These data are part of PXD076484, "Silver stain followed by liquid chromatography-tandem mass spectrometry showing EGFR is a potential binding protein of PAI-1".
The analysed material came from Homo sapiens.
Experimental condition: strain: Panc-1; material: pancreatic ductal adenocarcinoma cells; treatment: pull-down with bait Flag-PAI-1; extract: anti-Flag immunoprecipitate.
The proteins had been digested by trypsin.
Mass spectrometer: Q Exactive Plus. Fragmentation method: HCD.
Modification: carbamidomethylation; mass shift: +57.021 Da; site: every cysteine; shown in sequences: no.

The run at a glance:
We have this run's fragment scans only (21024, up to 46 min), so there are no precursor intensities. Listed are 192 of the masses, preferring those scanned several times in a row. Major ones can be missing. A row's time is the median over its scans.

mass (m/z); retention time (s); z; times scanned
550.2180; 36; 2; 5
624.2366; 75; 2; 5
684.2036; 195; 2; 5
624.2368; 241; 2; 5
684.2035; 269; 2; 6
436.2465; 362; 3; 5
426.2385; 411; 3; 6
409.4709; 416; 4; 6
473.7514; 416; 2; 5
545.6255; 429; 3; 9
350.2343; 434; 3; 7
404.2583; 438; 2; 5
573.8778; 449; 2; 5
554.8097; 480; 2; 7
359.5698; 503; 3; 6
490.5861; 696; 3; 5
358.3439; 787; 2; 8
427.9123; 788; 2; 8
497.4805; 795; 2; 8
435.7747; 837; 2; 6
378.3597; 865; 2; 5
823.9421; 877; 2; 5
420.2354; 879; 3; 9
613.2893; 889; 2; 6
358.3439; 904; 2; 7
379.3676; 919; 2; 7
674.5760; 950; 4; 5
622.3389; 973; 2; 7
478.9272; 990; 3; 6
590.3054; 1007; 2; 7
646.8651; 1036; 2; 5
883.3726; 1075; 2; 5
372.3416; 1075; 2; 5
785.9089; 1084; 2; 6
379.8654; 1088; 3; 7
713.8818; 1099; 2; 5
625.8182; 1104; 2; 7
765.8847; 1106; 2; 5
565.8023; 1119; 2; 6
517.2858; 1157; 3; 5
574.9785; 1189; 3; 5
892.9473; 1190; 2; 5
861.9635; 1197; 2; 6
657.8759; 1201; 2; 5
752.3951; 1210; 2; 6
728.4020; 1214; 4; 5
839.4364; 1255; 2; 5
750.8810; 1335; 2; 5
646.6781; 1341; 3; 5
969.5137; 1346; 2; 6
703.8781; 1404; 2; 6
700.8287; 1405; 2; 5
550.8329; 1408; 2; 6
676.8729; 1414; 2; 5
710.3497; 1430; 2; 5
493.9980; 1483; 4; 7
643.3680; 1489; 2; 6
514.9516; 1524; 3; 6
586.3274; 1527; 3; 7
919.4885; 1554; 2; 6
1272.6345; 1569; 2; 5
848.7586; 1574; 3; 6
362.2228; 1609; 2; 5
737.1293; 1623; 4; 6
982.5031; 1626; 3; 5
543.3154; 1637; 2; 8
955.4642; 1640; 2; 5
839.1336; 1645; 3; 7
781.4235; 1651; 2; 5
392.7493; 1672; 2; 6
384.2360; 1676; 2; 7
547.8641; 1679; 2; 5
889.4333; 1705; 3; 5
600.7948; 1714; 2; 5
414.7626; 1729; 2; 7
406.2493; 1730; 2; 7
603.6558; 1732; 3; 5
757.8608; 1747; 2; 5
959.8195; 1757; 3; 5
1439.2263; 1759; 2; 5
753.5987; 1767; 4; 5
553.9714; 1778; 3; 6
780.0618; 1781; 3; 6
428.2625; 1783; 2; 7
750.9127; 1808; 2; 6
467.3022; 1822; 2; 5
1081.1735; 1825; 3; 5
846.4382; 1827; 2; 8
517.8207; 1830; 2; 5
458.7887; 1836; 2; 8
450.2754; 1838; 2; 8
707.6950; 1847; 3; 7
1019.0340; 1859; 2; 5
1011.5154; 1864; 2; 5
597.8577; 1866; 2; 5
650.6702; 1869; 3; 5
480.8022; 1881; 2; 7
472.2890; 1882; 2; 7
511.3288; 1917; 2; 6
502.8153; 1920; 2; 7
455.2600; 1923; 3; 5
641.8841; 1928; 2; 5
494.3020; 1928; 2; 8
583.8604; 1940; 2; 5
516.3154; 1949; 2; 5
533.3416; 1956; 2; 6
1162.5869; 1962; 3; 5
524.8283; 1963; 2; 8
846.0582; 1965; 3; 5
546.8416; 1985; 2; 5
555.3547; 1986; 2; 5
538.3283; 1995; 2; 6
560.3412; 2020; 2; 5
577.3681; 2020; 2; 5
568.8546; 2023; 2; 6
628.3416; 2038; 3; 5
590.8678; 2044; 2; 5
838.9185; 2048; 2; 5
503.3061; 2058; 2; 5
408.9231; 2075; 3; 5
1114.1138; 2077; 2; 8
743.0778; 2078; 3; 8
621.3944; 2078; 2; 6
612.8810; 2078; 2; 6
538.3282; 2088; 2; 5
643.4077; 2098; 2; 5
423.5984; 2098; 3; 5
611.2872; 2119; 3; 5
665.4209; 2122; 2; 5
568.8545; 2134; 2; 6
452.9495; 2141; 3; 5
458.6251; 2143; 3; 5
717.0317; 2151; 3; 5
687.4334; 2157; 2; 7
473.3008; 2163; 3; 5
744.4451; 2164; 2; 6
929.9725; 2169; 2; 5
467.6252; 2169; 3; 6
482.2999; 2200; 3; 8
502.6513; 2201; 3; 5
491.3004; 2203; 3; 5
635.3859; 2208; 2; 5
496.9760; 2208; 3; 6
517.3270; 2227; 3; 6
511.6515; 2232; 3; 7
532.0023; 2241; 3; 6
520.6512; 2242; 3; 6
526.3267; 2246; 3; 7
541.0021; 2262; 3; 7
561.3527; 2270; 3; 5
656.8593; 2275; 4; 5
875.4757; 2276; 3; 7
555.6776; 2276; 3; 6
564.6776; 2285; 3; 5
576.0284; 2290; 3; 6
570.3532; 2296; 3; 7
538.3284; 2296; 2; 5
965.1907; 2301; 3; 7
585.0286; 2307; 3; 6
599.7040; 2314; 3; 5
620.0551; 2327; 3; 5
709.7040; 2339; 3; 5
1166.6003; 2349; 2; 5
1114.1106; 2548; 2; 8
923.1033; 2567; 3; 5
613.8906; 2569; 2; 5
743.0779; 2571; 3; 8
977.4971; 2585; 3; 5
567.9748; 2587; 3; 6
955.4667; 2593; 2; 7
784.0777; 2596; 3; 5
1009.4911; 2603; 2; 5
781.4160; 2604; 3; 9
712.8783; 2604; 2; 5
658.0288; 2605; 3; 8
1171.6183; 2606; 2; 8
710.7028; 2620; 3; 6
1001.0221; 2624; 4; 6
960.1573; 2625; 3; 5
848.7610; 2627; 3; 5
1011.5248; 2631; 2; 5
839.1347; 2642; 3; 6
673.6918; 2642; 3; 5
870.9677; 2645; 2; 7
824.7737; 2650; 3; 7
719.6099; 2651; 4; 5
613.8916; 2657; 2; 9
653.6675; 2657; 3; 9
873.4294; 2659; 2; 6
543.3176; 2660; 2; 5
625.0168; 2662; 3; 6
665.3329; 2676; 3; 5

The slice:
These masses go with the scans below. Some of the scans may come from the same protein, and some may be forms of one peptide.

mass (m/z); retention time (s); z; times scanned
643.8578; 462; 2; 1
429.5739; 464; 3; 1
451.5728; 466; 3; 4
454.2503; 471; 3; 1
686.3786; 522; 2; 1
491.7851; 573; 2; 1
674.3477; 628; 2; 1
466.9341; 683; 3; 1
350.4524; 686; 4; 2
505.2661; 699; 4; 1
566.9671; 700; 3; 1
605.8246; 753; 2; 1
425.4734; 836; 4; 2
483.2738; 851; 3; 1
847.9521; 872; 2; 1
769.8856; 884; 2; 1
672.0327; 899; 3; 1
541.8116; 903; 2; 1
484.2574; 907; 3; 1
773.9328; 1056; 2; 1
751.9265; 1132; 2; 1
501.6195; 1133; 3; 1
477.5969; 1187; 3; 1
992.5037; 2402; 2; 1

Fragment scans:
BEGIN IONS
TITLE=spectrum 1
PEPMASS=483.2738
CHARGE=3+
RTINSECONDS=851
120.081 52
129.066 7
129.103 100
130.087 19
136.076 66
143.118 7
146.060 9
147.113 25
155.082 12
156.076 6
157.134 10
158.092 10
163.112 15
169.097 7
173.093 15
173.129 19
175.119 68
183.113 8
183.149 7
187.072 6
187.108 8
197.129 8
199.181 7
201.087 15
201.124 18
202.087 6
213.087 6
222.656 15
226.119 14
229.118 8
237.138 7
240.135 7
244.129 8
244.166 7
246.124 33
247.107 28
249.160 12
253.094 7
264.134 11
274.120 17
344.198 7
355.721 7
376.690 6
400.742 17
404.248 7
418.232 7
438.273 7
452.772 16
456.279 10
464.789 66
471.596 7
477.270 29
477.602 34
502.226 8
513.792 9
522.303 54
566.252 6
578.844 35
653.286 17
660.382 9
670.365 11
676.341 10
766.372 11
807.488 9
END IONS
Explained peaks:
  136.076 immonium Y
  158.092 y1-NH3
  175.119 y1
  201.124 internal ID-CO
  222.656 y3++
  229.118 internal ID
  244.129 internal DK
  264.134 a2
  274.120 b2-H2O
  344.198 y5++
  400.742 y6++
  456.279 y7-NH3++
  464.789 y7++
  477.270 precursor-H2O+++
  477.602 precursor-NH3+++
  502.226 b4-H2O
  513.792 y8-NH3++
  522.303 y8++
  578.844 y9++
  660.382 y10++
  670.365 y5-NH3
Suggested sequence: QYIDKLNELRR
ID confidence: 0.99

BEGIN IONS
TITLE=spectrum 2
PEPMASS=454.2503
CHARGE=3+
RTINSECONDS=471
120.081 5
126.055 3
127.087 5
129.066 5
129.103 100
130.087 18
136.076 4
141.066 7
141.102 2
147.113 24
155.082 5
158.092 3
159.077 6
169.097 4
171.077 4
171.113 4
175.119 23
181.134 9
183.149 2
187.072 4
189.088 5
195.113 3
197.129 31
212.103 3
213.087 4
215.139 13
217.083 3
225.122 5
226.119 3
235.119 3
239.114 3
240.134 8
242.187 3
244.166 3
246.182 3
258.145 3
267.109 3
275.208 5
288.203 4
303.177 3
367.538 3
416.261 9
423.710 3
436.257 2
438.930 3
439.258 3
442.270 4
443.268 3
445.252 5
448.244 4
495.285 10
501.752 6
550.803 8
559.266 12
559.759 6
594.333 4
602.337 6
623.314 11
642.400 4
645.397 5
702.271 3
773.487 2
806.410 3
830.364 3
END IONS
Explained peaks:
  129.103 y1-H2O
  130.087 y1-NH3
  147.113 y1
  215.139 a2
  225.122 b2-H2O
  275.208 y2
  448.244 precursor-H2O+++
  495.285 y8++
  550.803 y9-H2O++
  645.397 y5
  773.487 y6
Suggested sequence: ELESEKEQLKK
ID confidence: 0.99

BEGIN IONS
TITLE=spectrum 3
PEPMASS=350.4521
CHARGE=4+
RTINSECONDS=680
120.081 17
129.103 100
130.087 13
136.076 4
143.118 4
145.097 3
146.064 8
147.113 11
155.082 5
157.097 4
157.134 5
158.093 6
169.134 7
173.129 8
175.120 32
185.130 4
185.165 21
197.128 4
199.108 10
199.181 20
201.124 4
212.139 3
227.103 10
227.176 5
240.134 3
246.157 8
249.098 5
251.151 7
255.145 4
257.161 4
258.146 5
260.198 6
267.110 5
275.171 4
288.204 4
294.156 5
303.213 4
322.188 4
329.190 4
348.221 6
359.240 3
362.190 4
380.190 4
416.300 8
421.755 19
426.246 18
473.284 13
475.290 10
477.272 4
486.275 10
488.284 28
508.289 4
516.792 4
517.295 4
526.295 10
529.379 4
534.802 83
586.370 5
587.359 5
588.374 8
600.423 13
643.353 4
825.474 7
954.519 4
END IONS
Explained peaks:
  120.081 immonium F
  157.097 b3-H2O++
  158.093 y1-NH3
  175.120 y1
  255.145 y2-NH3
  329.190 y3
  348.221 y6++
  421.755 y7++
  426.246 y4
  477.272 y8-H2O++
  486.275 y8++
  534.802 y9++
  825.474 y7-NH3
  954.519 y8-NH3
Suggested sequence: TTKPEFLRPGPR
ID confidence: 0.99

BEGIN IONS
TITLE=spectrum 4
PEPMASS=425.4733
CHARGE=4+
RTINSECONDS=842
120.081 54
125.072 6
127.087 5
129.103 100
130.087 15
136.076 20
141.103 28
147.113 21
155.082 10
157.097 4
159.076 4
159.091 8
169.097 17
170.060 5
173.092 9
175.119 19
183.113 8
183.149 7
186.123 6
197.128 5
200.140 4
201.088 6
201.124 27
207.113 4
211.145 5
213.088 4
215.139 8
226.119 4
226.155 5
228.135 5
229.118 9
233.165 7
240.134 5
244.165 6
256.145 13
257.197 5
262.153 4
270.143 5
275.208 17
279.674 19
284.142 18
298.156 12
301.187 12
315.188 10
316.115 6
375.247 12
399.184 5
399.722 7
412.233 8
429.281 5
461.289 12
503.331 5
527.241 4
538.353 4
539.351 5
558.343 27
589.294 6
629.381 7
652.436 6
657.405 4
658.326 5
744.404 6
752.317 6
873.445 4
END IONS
Explained peaks:
  173.092 a2
  175.119 y1
  201.088 b2
  240.134 b5-H2O++
  262.153 y2
  270.143 a3
  873.445 y8
Suggested sequence: EAPAKLESQAGQQVSR
ID confidence: 0.55
Alternatives: something unlisted (prob. 0.45)

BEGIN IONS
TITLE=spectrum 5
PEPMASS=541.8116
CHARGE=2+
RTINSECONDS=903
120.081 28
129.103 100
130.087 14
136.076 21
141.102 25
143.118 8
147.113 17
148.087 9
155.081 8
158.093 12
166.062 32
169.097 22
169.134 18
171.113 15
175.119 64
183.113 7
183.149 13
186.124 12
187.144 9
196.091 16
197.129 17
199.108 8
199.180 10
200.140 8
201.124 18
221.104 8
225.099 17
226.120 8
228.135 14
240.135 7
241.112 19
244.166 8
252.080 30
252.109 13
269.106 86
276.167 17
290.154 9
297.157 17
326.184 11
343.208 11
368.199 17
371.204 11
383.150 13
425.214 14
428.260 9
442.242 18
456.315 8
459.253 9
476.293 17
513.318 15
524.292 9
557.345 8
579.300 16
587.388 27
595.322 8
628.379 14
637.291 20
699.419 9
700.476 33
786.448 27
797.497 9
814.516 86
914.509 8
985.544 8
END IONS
Explained peaks:
  158.093 y1-NH3
  175.119 y1
  241.112 a2
  269.106 b2
  383.150 b3
  476.293 y8++
  587.388 y5
  700.476 y6
  797.497 y7-NH3
  814.516 y7
Suggested sequence: MHNLSILVR
ID confidence: 0.99

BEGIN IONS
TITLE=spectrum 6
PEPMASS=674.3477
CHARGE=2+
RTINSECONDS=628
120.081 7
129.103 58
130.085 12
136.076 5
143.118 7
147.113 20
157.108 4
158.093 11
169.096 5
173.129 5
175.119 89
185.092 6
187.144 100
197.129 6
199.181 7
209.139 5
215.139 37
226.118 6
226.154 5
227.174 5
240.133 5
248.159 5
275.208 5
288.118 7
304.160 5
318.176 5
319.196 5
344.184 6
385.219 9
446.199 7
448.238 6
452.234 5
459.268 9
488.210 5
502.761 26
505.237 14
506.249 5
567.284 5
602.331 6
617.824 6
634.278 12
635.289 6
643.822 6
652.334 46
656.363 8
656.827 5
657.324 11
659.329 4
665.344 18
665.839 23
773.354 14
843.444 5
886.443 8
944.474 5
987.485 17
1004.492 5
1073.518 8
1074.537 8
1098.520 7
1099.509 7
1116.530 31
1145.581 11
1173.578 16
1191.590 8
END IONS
Explained peaks:
  157.108 y1-H2O
  158.093 y1-NH3
  175.119 y1
  187.144 a2
  197.129 b2-H2O
  215.139 b2
  304.160 y2
  344.184 b3
  452.234 y7++
  488.210 y4-NH3
  502.761 y8++
  505.237 y4
  567.284 y9++
  634.278 y5
  665.344 precursor-H2O++
  665.839 precursor-NH3++
  773.354 y6-NH3
  843.444 b7
  886.443 y7-NH3
  987.485 y8-NH3
  1116.530 y9-NH3
  1145.581 a10
  1173.578 b10
Suggested sequence: TIETLRENSER
ID confidence: 0.99

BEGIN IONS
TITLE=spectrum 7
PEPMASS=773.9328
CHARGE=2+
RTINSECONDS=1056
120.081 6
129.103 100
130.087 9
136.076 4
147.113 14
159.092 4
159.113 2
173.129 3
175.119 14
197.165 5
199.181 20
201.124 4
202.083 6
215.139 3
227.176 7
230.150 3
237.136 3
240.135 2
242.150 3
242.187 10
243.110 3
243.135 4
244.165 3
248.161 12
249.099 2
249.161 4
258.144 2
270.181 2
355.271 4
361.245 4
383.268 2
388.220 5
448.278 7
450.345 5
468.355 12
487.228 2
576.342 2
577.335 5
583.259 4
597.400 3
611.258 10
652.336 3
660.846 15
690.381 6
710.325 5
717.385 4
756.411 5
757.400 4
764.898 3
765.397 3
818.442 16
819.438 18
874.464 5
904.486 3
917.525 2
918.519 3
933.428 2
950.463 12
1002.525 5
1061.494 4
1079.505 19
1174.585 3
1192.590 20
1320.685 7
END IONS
Explained peaks:
  129.103 y1-H2O
  130.087 y1-NH3
  147.113 y1
  173.129 internal SL-CO
  199.181 a2
  201.124 internal SL
  215.139 internal LT
  227.176 b2
  230.150 y2-H2O
  242.187 internal LK
  243.110 internal NQ
  243.135 internal LE
  248.161 y2
  355.271 b3
  361.245 y3
  448.278 y4
  450.345 b4-H2O
  468.355 b4
  576.342 y5
  597.400 b5
  652.336 y11-NH3++
  660.846 y11++
  690.381 y6
  717.385 y12++
  933.428 y8-NH3
  950.463 y8
  1061.494 y9-H2O
  1079.505 y9
  1174.585 y10-H2O
  1192.590 y10
  1320.685 y11
Suggested sequence: LLKLEMENQSLTK
ID confidence: 0.99

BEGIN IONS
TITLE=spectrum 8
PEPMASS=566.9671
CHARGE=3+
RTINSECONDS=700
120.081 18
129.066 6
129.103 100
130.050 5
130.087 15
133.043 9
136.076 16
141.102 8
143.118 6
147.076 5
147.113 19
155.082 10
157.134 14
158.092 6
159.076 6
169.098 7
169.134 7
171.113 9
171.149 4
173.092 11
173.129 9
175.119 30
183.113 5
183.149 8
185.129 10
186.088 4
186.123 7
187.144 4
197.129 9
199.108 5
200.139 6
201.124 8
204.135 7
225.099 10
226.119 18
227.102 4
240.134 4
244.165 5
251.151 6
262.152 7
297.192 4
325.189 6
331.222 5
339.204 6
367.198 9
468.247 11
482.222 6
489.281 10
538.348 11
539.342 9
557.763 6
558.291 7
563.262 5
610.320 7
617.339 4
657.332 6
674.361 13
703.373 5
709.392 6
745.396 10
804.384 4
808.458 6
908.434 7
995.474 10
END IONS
Explained peaks:
  158.092 y1-NH3
  173.092 a2
  175.119 y1
  240.134 b5-H2O++
  262.152 y2
  489.281 y4
  617.339 y5
  657.332 y6-NH3
  674.361 y6
  745.396 y7
Suggested sequence: EAPAKLESQAGQQVSR
ID confidence: 0.90
Looks chimeric with: KVVGCSCVVVKDYGK, 3+, precursor 566.63. Ions: y1 147.113, y2 204.135, y3 367.198, y4 482.222, y5 610.320, y6 709.392, y7 808.458

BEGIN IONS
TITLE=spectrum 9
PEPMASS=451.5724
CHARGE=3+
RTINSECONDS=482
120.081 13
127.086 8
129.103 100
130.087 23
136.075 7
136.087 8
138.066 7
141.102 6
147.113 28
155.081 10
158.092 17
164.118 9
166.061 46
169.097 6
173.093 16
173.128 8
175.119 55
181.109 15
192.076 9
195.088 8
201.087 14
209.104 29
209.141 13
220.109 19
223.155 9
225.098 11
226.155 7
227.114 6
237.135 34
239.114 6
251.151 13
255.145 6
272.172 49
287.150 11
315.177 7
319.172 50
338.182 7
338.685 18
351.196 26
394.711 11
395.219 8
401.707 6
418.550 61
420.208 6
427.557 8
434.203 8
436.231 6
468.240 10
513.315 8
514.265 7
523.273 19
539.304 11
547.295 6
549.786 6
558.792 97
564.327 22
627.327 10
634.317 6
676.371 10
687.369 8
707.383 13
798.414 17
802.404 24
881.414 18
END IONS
Explained peaks:
  158.092 y1-NH3
  175.119 y1
  209.141 a2
  237.135 b2
  315.177 internal ASR
  319.172 y3
  351.196 b7-H2O++
  394.711 b8-H2O++
  401.707 y8++
  418.550 y12+++
  434.203 y4
  514.265 y10-H2O++
  523.273 y10++
  549.786 y11-H2O++
  558.792 y11++
  627.327 y12++
  634.317 y6
  802.404 y8
Suggested sequence: VHASRPASLDSGR
ID confidence: 0.99

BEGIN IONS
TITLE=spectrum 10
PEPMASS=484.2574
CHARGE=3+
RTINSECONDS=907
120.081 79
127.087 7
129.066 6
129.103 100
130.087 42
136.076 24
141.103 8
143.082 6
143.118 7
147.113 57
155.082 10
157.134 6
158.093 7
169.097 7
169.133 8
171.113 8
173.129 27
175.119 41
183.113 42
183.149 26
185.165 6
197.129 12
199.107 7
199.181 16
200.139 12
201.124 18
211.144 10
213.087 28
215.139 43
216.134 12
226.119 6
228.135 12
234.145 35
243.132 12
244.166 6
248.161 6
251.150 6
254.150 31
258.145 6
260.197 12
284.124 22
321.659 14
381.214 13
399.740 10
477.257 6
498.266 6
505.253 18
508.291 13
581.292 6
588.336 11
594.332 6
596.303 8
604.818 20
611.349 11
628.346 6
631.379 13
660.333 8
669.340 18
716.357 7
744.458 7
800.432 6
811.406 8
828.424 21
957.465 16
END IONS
Explained peaks:
  120.081 immonium F
  129.103 y1-H2O
  130.087 y1-NH3
  147.113 y1
  215.139 a2
  216.134 y2-H2O
  234.145 y2
  243.132 b2
  381.214 y3
  581.292 y5
  596.303 y10-NH3++
  604.818 y10++
  628.346 b5
  660.333 y11-H2O++
  669.340 y11++
Suggested sequence: LEQTRLEAEFSK
ID confidence: 0.99

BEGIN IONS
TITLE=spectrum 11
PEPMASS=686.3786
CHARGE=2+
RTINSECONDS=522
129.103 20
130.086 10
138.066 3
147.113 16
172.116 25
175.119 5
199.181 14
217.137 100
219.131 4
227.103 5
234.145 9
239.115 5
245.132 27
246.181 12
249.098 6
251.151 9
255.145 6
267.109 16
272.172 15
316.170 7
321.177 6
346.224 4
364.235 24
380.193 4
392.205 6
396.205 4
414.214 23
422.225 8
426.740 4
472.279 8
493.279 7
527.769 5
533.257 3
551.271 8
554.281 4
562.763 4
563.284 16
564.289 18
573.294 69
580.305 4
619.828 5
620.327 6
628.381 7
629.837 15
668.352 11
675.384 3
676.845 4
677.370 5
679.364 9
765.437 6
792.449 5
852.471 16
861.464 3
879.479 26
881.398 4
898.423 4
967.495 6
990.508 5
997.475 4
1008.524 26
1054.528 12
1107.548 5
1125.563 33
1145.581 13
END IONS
Explained peaks:
  129.103 y1-H2O
  130.086 y1-NH3
  147.113 y1
  199.181 a2
  234.145 y2
  321.177 y3
  346.224 b3-H2O
  364.235 b3
  380.193 internal LHE
  422.225 y4
  493.279 b4
  533.257 y5-H2O
  551.271 y5
  564.289 y10-H2O++
  573.294 y10++
  580.305 b5
  629.837 y11++
  675.384 b6-H2O
  677.370 precursor-H2O++
  679.364 y6
  792.449 y7
  861.464 y8-H2O
  879.479 y8
  990.508 y9-H2O
  1008.524 y9
  1145.581 y10
Suggested sequence: ILHESIKETSSK
ID confidence: 0.99
Looks chimeric with: MIASDSHRPEVK, 2+, precursor 685.35. Ions: b2 245.132, y2 246.181, b3 316.170, y4 472.279, y5 628.381, y6 765.437, y7 852.471, b8 898.423, y8 967.495, y9 1054.528, y10 1125.563

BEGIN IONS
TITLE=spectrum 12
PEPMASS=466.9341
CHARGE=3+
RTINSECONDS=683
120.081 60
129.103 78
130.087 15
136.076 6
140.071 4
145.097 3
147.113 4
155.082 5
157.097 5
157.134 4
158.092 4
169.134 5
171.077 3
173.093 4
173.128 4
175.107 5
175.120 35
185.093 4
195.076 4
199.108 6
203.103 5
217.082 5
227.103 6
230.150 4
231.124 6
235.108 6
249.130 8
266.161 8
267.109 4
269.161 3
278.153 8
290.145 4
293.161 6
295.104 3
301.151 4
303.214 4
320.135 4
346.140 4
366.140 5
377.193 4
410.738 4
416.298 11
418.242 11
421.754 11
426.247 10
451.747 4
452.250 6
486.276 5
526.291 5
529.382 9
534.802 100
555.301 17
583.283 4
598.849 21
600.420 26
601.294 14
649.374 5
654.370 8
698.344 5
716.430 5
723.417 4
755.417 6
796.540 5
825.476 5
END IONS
Same neutral mass as scan 3, in a different charge state and at about the same time. Shared peaks include that scan's y1, y4, y7++, y8++ and y9++.
Explained peaks:
  120.081 immonium F
  155.082 internal PG
  157.097 b3-H2O++
  158.092 y1-NH3
  175.107 a2
  175.120 y1
  185.093 b2-H2O
  199.108 internal PE-CO
  203.103 b2
  227.103 internal PE
  230.150 internal TK
  421.754 y7++
  426.247 y4
  486.276 y8++
  526.291 y9-NH3++
  534.802 y9++
  598.849 y10++
  649.374 y11++
  825.476 y7-NH3
Suggested sequence: TTKPEFLRPGPR
ID confidence: 0.99
Looks chimeric with: ATQKGDPVAILKR, 3+, precursor 466.28. Ions: b2 173.093, b3 301.151, y2 303.214, y3 416.298, y4 529.382, y5 600.420, b6 601.294, b7 698.344, y7 796.540

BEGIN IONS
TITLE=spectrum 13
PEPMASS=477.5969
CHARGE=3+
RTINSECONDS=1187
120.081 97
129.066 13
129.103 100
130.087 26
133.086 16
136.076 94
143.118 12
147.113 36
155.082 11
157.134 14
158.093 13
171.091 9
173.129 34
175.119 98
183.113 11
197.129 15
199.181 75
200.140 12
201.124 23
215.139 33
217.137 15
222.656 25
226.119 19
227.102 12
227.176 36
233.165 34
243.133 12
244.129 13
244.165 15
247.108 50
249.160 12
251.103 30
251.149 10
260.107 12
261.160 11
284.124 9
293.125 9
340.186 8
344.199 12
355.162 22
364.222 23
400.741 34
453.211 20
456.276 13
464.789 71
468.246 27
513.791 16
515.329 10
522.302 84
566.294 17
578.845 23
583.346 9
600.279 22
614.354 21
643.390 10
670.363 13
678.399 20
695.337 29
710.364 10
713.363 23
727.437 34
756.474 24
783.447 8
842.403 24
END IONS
Against scan 1, the neutral mass is about 17.03 Da lighter. The peaks in common include that scan's y1, y3++, y5++, y6++, y7++, y8++ and y9++.
Explained peaks:
  136.076 immonium Y
  158.093 y1-NH3
  175.119 y1
  222.656 y3++
  247.108 a2
  344.199 y5++
  400.741 y6++
  456.276 y7-NH3++
  464.789 y7++
  513.791 y8-NH3++
  522.302 y8++
  578.845 y9++
  670.363 y5-NH3
  783.447 y6-NH3
Suggested sequence: (pyro)-QYIDKLNELRR
ID confidence: 0.99

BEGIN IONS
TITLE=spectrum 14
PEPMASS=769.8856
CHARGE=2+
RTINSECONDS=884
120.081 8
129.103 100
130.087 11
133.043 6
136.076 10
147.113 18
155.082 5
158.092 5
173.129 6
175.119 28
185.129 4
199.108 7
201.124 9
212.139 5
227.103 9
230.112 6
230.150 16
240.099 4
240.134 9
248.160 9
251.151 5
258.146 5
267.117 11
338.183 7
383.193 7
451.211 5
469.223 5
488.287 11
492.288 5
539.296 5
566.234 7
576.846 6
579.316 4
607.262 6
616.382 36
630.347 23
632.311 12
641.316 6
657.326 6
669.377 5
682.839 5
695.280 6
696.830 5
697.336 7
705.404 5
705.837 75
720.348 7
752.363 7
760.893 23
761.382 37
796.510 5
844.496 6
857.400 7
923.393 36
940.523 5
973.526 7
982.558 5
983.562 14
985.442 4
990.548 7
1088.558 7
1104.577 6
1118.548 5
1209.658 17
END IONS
Explained peaks:
  129.103 y1-H2O
  130.087 y1-NH3
  136.076 immonium Y
  147.113 y1
  258.146 y2-H2O
  267.117 a2
  451.211 b3
  566.234 b4
  616.382 y5
  632.311 b10++
  695.280 b5
  696.830 b11++
  697.336 b11++ isotope
  761.382 precursor-NH3++
  844.496 y7
  923.393 b7
  973.526 y8
  1088.558 y9
Suggested sequence: MYRDELDALREK
ID confidence: 0.99

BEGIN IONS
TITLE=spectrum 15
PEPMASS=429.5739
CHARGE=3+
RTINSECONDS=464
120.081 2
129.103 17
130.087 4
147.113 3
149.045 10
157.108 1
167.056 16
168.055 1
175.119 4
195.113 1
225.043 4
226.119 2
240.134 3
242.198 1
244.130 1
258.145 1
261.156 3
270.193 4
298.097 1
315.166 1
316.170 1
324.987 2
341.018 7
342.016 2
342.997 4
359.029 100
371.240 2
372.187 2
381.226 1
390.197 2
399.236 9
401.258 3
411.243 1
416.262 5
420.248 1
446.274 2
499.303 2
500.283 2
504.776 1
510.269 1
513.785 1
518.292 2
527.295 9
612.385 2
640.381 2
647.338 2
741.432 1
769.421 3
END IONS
Explained peaks:
  129.103 y1-H2O
  130.087 y1-NH3
  147.113 y1
  242.198 a2
  244.130 y2-NH3
  261.156 y2
  270.193 b2
  315.166 y5-H2O++
  371.240 a3
  372.187 y3-H2O
  381.226 b3-H2O
  390.197 y3
  399.236 b3
  499.303 a4
  500.283 y4-H2O
  504.776 b8-H2O++
  510.269 b4-NH3
  513.785 b8++
  518.292 y4
  527.295 b4
  612.385 a5
  640.381 b5
  647.338 y5
  769.421 b6
Suggested sequence: RLEQLEKENK
ID confidence: 0.99

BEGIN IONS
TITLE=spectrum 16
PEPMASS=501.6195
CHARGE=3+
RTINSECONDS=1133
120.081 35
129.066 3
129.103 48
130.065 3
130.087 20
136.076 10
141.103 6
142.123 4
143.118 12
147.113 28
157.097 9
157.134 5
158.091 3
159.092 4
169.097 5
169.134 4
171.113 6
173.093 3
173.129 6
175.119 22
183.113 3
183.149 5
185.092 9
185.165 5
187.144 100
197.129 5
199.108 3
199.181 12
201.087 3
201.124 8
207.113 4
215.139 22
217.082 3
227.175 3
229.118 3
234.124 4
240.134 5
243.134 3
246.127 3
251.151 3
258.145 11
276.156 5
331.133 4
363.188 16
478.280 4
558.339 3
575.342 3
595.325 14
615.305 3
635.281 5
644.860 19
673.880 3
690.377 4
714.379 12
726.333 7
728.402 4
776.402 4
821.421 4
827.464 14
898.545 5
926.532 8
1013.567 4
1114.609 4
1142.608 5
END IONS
Explained peaks:
  129.103 y1-H2O
  130.087 y1-NH3
  147.113 y1
  173.093 y3-H2O++
  173.129 internal VT-CO
  183.113 internal VT-H2O
  187.144 a2
  197.129 b2-H2O
  201.124 internal VT
  215.139 b2
  217.082 internal SE
  229.118 internal DL
  258.145 y2-H2O
  276.156 y2
  363.188 y3
  575.342 y5
  595.325 y10++
  644.860 y11++
Suggested sequence: TLVTLREDLVSEK
ID confidence: 0.99

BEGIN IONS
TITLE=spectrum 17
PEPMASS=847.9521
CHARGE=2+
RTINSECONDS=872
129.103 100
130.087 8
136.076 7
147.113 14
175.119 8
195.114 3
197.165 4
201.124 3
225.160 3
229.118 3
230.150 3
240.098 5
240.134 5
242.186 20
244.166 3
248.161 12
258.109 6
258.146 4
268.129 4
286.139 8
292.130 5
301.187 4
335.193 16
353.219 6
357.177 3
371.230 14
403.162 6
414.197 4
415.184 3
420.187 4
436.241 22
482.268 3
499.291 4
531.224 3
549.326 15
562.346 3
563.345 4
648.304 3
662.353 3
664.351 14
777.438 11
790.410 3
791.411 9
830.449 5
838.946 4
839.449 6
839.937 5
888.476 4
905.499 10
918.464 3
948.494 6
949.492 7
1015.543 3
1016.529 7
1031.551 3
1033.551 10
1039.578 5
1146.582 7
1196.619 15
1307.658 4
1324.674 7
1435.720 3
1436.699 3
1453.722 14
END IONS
Explained peaks:
  129.103 y1-H2O
  130.087 y1-NH3
  136.076 immonium Y
  147.113 y1
  201.124 internal LD-CO
  225.160 b2-NH3
  229.118 internal LD
  230.150 y2-H2O
  240.098 internal EQ-H2O
  240.134 internal KE-H2O
  242.186 b2
  248.161 y2
  258.109 internal EQ
  258.146 internal KE
  292.130 internal QY
  335.193 y3
  353.219 b3-H2O
  357.177 internal QLD
  371.230 b3
  420.187 internal QYQ
  436.241 y4
  499.291 b4
  549.326 y5
  662.353 b5
  664.351 y6
  777.438 y7
  790.410 b6
  791.411 y13++
  838.946 precursor-H2O++
  839.449 precursor-H2O++ isotope
  888.476 y8-NH3
  905.499 y8
  918.464 b7
  1015.543 y9-H2O
  1016.529 y9-NH3
  1031.551 b8
  1033.551 y9
  1146.582 b9
  1196.619 y10
  1307.658 y11-NH3
  1324.674 y11
  1435.720 y12-H2O
  1436.699 y12-NH3
  1453.722 y12
Suggested sequence: LKEQYQQLDITSTK
ID confidence: 0.99

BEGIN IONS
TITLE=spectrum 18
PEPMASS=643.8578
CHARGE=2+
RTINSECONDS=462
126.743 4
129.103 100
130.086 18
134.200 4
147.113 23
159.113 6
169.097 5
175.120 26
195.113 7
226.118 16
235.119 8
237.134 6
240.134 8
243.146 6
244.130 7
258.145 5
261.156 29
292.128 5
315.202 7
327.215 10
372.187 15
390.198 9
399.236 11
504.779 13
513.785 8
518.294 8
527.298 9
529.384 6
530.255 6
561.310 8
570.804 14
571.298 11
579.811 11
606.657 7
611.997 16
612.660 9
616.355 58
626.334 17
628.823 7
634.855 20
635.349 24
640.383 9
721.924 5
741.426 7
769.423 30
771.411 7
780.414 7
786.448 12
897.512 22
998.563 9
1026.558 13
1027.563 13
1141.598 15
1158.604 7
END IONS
The same neutral mass as scan 15, in a different charge state and at about the same time. Shared peaks include that scan's b4, b5, b6, b8++, y1, y2, y3 and y4.
Explained peaks:
  129.103 y1-H2O
  130.086 y1-NH3
  147.113 y1
  243.146 y2-H2O
  244.130 y2-NH3
  261.156 y2
  372.187 y3-H2O
  390.198 y3
  399.236 b3
  504.779 b8-H2O++
  513.785 b8++
  518.294 y4
  527.298 b4
  570.804 b9++
  634.855 precursor-H2O++
  635.349 precursor-NH3++
  640.383 b5
  741.426 a6
  769.423 b6
  897.512 b7
  998.563 a8
  1026.558 b8
  1027.563 b8 isotope
Suggested sequence: RLEQLEKENK
ID confidence: 0.99

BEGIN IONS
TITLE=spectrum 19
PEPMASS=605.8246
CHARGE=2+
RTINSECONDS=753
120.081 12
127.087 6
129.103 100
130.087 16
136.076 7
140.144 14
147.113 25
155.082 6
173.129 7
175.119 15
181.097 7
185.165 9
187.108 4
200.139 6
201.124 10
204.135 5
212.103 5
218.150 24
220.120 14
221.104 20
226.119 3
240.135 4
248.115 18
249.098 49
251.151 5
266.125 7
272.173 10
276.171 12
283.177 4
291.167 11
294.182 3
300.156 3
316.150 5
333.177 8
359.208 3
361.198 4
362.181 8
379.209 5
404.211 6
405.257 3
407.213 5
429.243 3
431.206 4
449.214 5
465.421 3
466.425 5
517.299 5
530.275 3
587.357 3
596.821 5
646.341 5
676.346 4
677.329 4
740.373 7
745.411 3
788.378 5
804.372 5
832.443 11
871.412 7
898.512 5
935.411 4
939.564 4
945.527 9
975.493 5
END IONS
Explained peaks:
  129.103 y1-H2O
  130.087 y1-NH3
  147.113 y1
  187.108 internal SV
  200.139 y2-H2O
  201.124 y2-NH3
  218.150 y2
  248.115 b2-H2O
  249.098 b2-NH3
  251.151 internal HL
  266.125 b2
  300.156 internal LAD
  316.150 y3-NH3
  333.177 y3
  361.198 b3-H2O
  362.181 b3-NH3
  379.209 b3
  404.211 y4
  449.214 b4-NH3
  517.299 y5
  596.821 precursor-H2O++
  646.341 y6
  676.346 b6-H2O
  677.329 b6-NH3
  745.411 y7
  832.443 y8
  945.527 y9
  975.493 b9-H2O
Suggested sequence: QHLSVELADAK
ID confidence: 0.99

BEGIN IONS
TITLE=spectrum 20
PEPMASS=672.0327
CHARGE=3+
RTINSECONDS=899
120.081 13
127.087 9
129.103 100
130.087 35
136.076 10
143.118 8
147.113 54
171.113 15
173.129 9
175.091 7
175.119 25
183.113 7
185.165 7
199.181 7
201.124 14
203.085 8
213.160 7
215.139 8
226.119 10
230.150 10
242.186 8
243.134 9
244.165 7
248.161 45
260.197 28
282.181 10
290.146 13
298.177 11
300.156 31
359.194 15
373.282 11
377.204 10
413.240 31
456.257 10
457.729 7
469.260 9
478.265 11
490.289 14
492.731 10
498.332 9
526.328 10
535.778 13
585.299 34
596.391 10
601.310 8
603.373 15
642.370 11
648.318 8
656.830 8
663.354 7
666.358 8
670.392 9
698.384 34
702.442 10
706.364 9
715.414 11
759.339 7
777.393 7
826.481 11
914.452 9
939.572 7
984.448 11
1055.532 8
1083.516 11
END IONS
Explained peaks:
  129.103 y1-H2O
  130.087 y1-NH3
  147.113 y1
  230.150 y2-H2O
  248.161 y2
  359.194 y3-H2O
  377.204 y3
  456.257 b4
  469.260 b8-H2O++
  478.265 b8++
  490.289 y4
  535.778 b9++
  585.299 b5
  603.373 y5
  648.318 b11-NH3++
  656.830 b11++
  666.358 precursor-NH3+++
  670.392 a6
  698.384 b6
  702.442 y6
  706.364 b12++
  826.481 b7
Suggested sequence: ARVEELKEDNQVLLETK
ID confidence: 0.99

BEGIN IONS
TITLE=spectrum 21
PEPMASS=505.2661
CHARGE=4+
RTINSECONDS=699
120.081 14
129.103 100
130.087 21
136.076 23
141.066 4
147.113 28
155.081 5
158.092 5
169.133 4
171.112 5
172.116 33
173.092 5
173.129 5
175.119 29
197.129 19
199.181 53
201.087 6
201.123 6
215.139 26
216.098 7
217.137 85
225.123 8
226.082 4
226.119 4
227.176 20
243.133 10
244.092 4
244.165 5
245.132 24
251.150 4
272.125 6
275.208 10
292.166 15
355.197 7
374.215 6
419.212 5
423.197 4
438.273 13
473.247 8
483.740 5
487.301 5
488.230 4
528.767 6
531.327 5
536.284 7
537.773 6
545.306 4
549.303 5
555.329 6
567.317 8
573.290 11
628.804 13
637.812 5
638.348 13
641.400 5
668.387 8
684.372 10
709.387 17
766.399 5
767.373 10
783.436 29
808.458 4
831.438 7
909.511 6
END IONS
Explained peaks:
  129.103 y1-H2O
  130.087 y1-NH3
  136.076 immonium Y
  147.113 y1
  217.137 a2
  245.132 b2
  272.125 internal AAE
  275.208 y2
  355.197 y6++
  438.273 y3
  473.247 y12+++
  549.303 y4-H2O
  567.317 y4
  638.348 y5
  709.387 y6
  766.399 y13++
  808.458 y7
  909.511 y8
Suggested sequence: MLLENKNHETVAAEYKK
ID confidence: 0.99

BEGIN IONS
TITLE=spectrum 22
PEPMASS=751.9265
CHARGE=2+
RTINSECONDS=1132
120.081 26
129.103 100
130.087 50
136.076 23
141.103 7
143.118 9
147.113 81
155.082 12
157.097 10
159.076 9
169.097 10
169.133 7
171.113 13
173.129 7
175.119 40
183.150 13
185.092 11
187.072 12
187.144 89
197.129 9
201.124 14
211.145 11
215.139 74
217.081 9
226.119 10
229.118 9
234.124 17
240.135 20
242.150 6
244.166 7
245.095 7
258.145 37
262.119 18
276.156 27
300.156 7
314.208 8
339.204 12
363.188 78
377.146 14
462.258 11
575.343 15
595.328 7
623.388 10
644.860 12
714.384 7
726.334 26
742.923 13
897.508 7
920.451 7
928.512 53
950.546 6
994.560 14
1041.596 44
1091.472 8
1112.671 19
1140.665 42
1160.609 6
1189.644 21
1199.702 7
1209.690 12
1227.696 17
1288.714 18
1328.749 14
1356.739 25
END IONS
Same neutral mass as scan 16, in a different charge state and at about the same time. Recurring here: that scan's b2, y1, y2, y3, y5, y10++ and y11++.
Explained peaks:
  129.103 y1-H2O
  130.087 y1-NH3
  147.113 y1
  173.129 internal VT-CO
  187.144 a2
  197.129 b2-H2O
  201.124 internal VT
  215.139 b2
  217.081 internal SE
  229.118 internal DL
  258.145 y2-H2O
  276.156 y2
  314.208 b3
  363.188 y3
  462.258 y4
  575.343 y5
  595.328 y10++
  644.860 y11++
  742.923 precursor-H2O++
  928.512 b8
  1041.596 b9
  1112.671 a10
  1140.665 b10
  1189.644 y10
  1199.702 a11
  1209.690 b11-H2O
  1227.696 b11
  1288.714 y11
  1328.749 a12
  1356.739 b12
Suggested sequence: TLVTLREDLVSEK
ID confidence: 0.99

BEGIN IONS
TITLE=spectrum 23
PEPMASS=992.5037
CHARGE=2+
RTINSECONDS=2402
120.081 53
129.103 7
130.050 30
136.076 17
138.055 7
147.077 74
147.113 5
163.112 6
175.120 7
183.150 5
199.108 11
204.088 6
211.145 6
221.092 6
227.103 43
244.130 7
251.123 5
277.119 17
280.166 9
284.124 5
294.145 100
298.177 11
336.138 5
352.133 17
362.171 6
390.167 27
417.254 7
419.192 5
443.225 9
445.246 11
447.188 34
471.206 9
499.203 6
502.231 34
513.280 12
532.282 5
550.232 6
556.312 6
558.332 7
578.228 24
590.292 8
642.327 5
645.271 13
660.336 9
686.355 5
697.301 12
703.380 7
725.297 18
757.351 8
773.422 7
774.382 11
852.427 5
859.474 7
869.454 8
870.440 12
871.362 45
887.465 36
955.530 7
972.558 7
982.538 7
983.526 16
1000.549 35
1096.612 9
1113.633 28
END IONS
Explained peaks:
  120.081 immonium F
  130.050 y1-NH3
  136.076 immonium Y
  147.077 y1
  183.150 a2
  199.108 internal PE-CO
  211.145 b2
  221.092 internal YG
  227.103 internal PE
  277.119 y2-NH3
  280.166 b3-H2O
  294.145 y2
  298.177 b3
  336.138 internal GMF
  352.133 internal YGM
  390.167 internal PEY
  443.225 internal SQNI
  445.246 internal PSLF
  447.188 internal PEYG
  499.203 internal YGMF
  532.282 internal PSLFS
  558.332 b5
  578.228 internal PEYGM
  645.271 y5
  660.336 internal PSLFSQ
  725.297 internal PEYGMF
  773.422 b7
  859.474 a8
  869.454 b8-H2O
  870.440 b8-NH3
  871.362 y7
  887.465 b8
  972.558 a9
  982.538 b9-H2O
  983.526 b9-NH3
  1000.549 b9
  1096.612 b10-NH3
  1113.633 b10
Suggested sequence: LPSLFSQNIIPEYGMFQ
ID confidence: 0.99

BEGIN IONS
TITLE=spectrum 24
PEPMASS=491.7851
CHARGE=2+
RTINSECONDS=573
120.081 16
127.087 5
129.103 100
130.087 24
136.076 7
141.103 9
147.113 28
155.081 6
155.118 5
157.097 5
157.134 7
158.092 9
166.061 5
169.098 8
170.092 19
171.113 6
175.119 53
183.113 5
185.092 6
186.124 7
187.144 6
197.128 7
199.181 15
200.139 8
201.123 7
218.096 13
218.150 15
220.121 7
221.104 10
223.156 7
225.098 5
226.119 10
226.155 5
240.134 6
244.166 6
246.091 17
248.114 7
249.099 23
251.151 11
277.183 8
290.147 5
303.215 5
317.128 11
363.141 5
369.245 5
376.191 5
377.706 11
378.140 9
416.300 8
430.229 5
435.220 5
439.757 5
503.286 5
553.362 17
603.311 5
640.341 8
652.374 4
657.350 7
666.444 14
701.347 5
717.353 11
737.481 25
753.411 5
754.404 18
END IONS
Explained peaks:
  158.092 y1-NH3
  175.119 y1
  218.096 a2
  246.091 b2
  277.183 y4++
  303.215 y2
  317.128 b3
  369.245 y6++
  416.300 y3
  553.362 y4
  666.444 y5
  737.481 y6
Suggested sequence: NMALHLKR
ID confidence: 0.99

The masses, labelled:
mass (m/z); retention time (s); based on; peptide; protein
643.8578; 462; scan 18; RLEQLEKENK; CCDC88A
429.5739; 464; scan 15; RLEQLEKENK; CCDC88A
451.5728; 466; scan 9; VHASRPASLDSGR; CCDC88A
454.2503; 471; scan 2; ELESEKEQLKK; CCDC88A
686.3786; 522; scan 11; ILHESIKETSSK; CCDC88A
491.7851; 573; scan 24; NMALHLKR; CCDC88A
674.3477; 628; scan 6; TIETLRENSER; CCDC88A
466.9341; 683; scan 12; TTKPEFLRPGPR; CCDC88A
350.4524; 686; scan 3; TTKPEFLRPGPR; CCDC88A
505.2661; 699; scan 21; MLLENKNHETVAAEYKK; CCDC88A
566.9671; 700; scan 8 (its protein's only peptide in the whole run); EAPAKLESQAGQQVSR; TSC2 (rests on one peptide)
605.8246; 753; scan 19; QHLSVELADAK; CCDC88A
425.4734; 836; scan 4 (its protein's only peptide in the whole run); EAPAKLESQAGQQVSR (uncertain); TSC2, if the peptide is right (rests on one peptide)
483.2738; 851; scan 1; QYIDKLNELRR; CCDC88A
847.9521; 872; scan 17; LKEQYQQLDITSTK; CCDC88A
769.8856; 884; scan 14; MYRDELDALREK; CCDC88A
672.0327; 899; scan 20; ARVEELKEDNQVLLETK; CCDC88A
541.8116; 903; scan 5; MHNLSILVR; CCDC88A
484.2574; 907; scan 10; LEQTRLEAEFSK; CCDC88A
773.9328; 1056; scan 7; LLKLEMENQSLTK; CCDC88A
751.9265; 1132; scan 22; TLVTLREDLVSEK; CCDC88A
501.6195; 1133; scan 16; TLVTLREDLVSEK; CCDC88A
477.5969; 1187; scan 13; (pyro)-QYIDKLNELRR; CCDC88A
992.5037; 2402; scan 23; LPSLFSQNIIPEYGMFQ; AKAP8L

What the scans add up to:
- Scans 1, 2, 3, 5, 6, 7, 9, 10, 11, 12, 13, 14, 15, 16, 17, 18, 19, 20, 21, 22 and 24: 17 peptides of Girdin (CCDC88A, Q3V6T2). These scans cover residues 76-84, 192-199, 247-257, 307-318, 344-360, 462-474, 541-551, 591-602, 729-739, 809-818, 903-915, 1226-1242, 1280-1305, 1358-1368, 1580-1592 and 1748-1759 of its 1871 residues.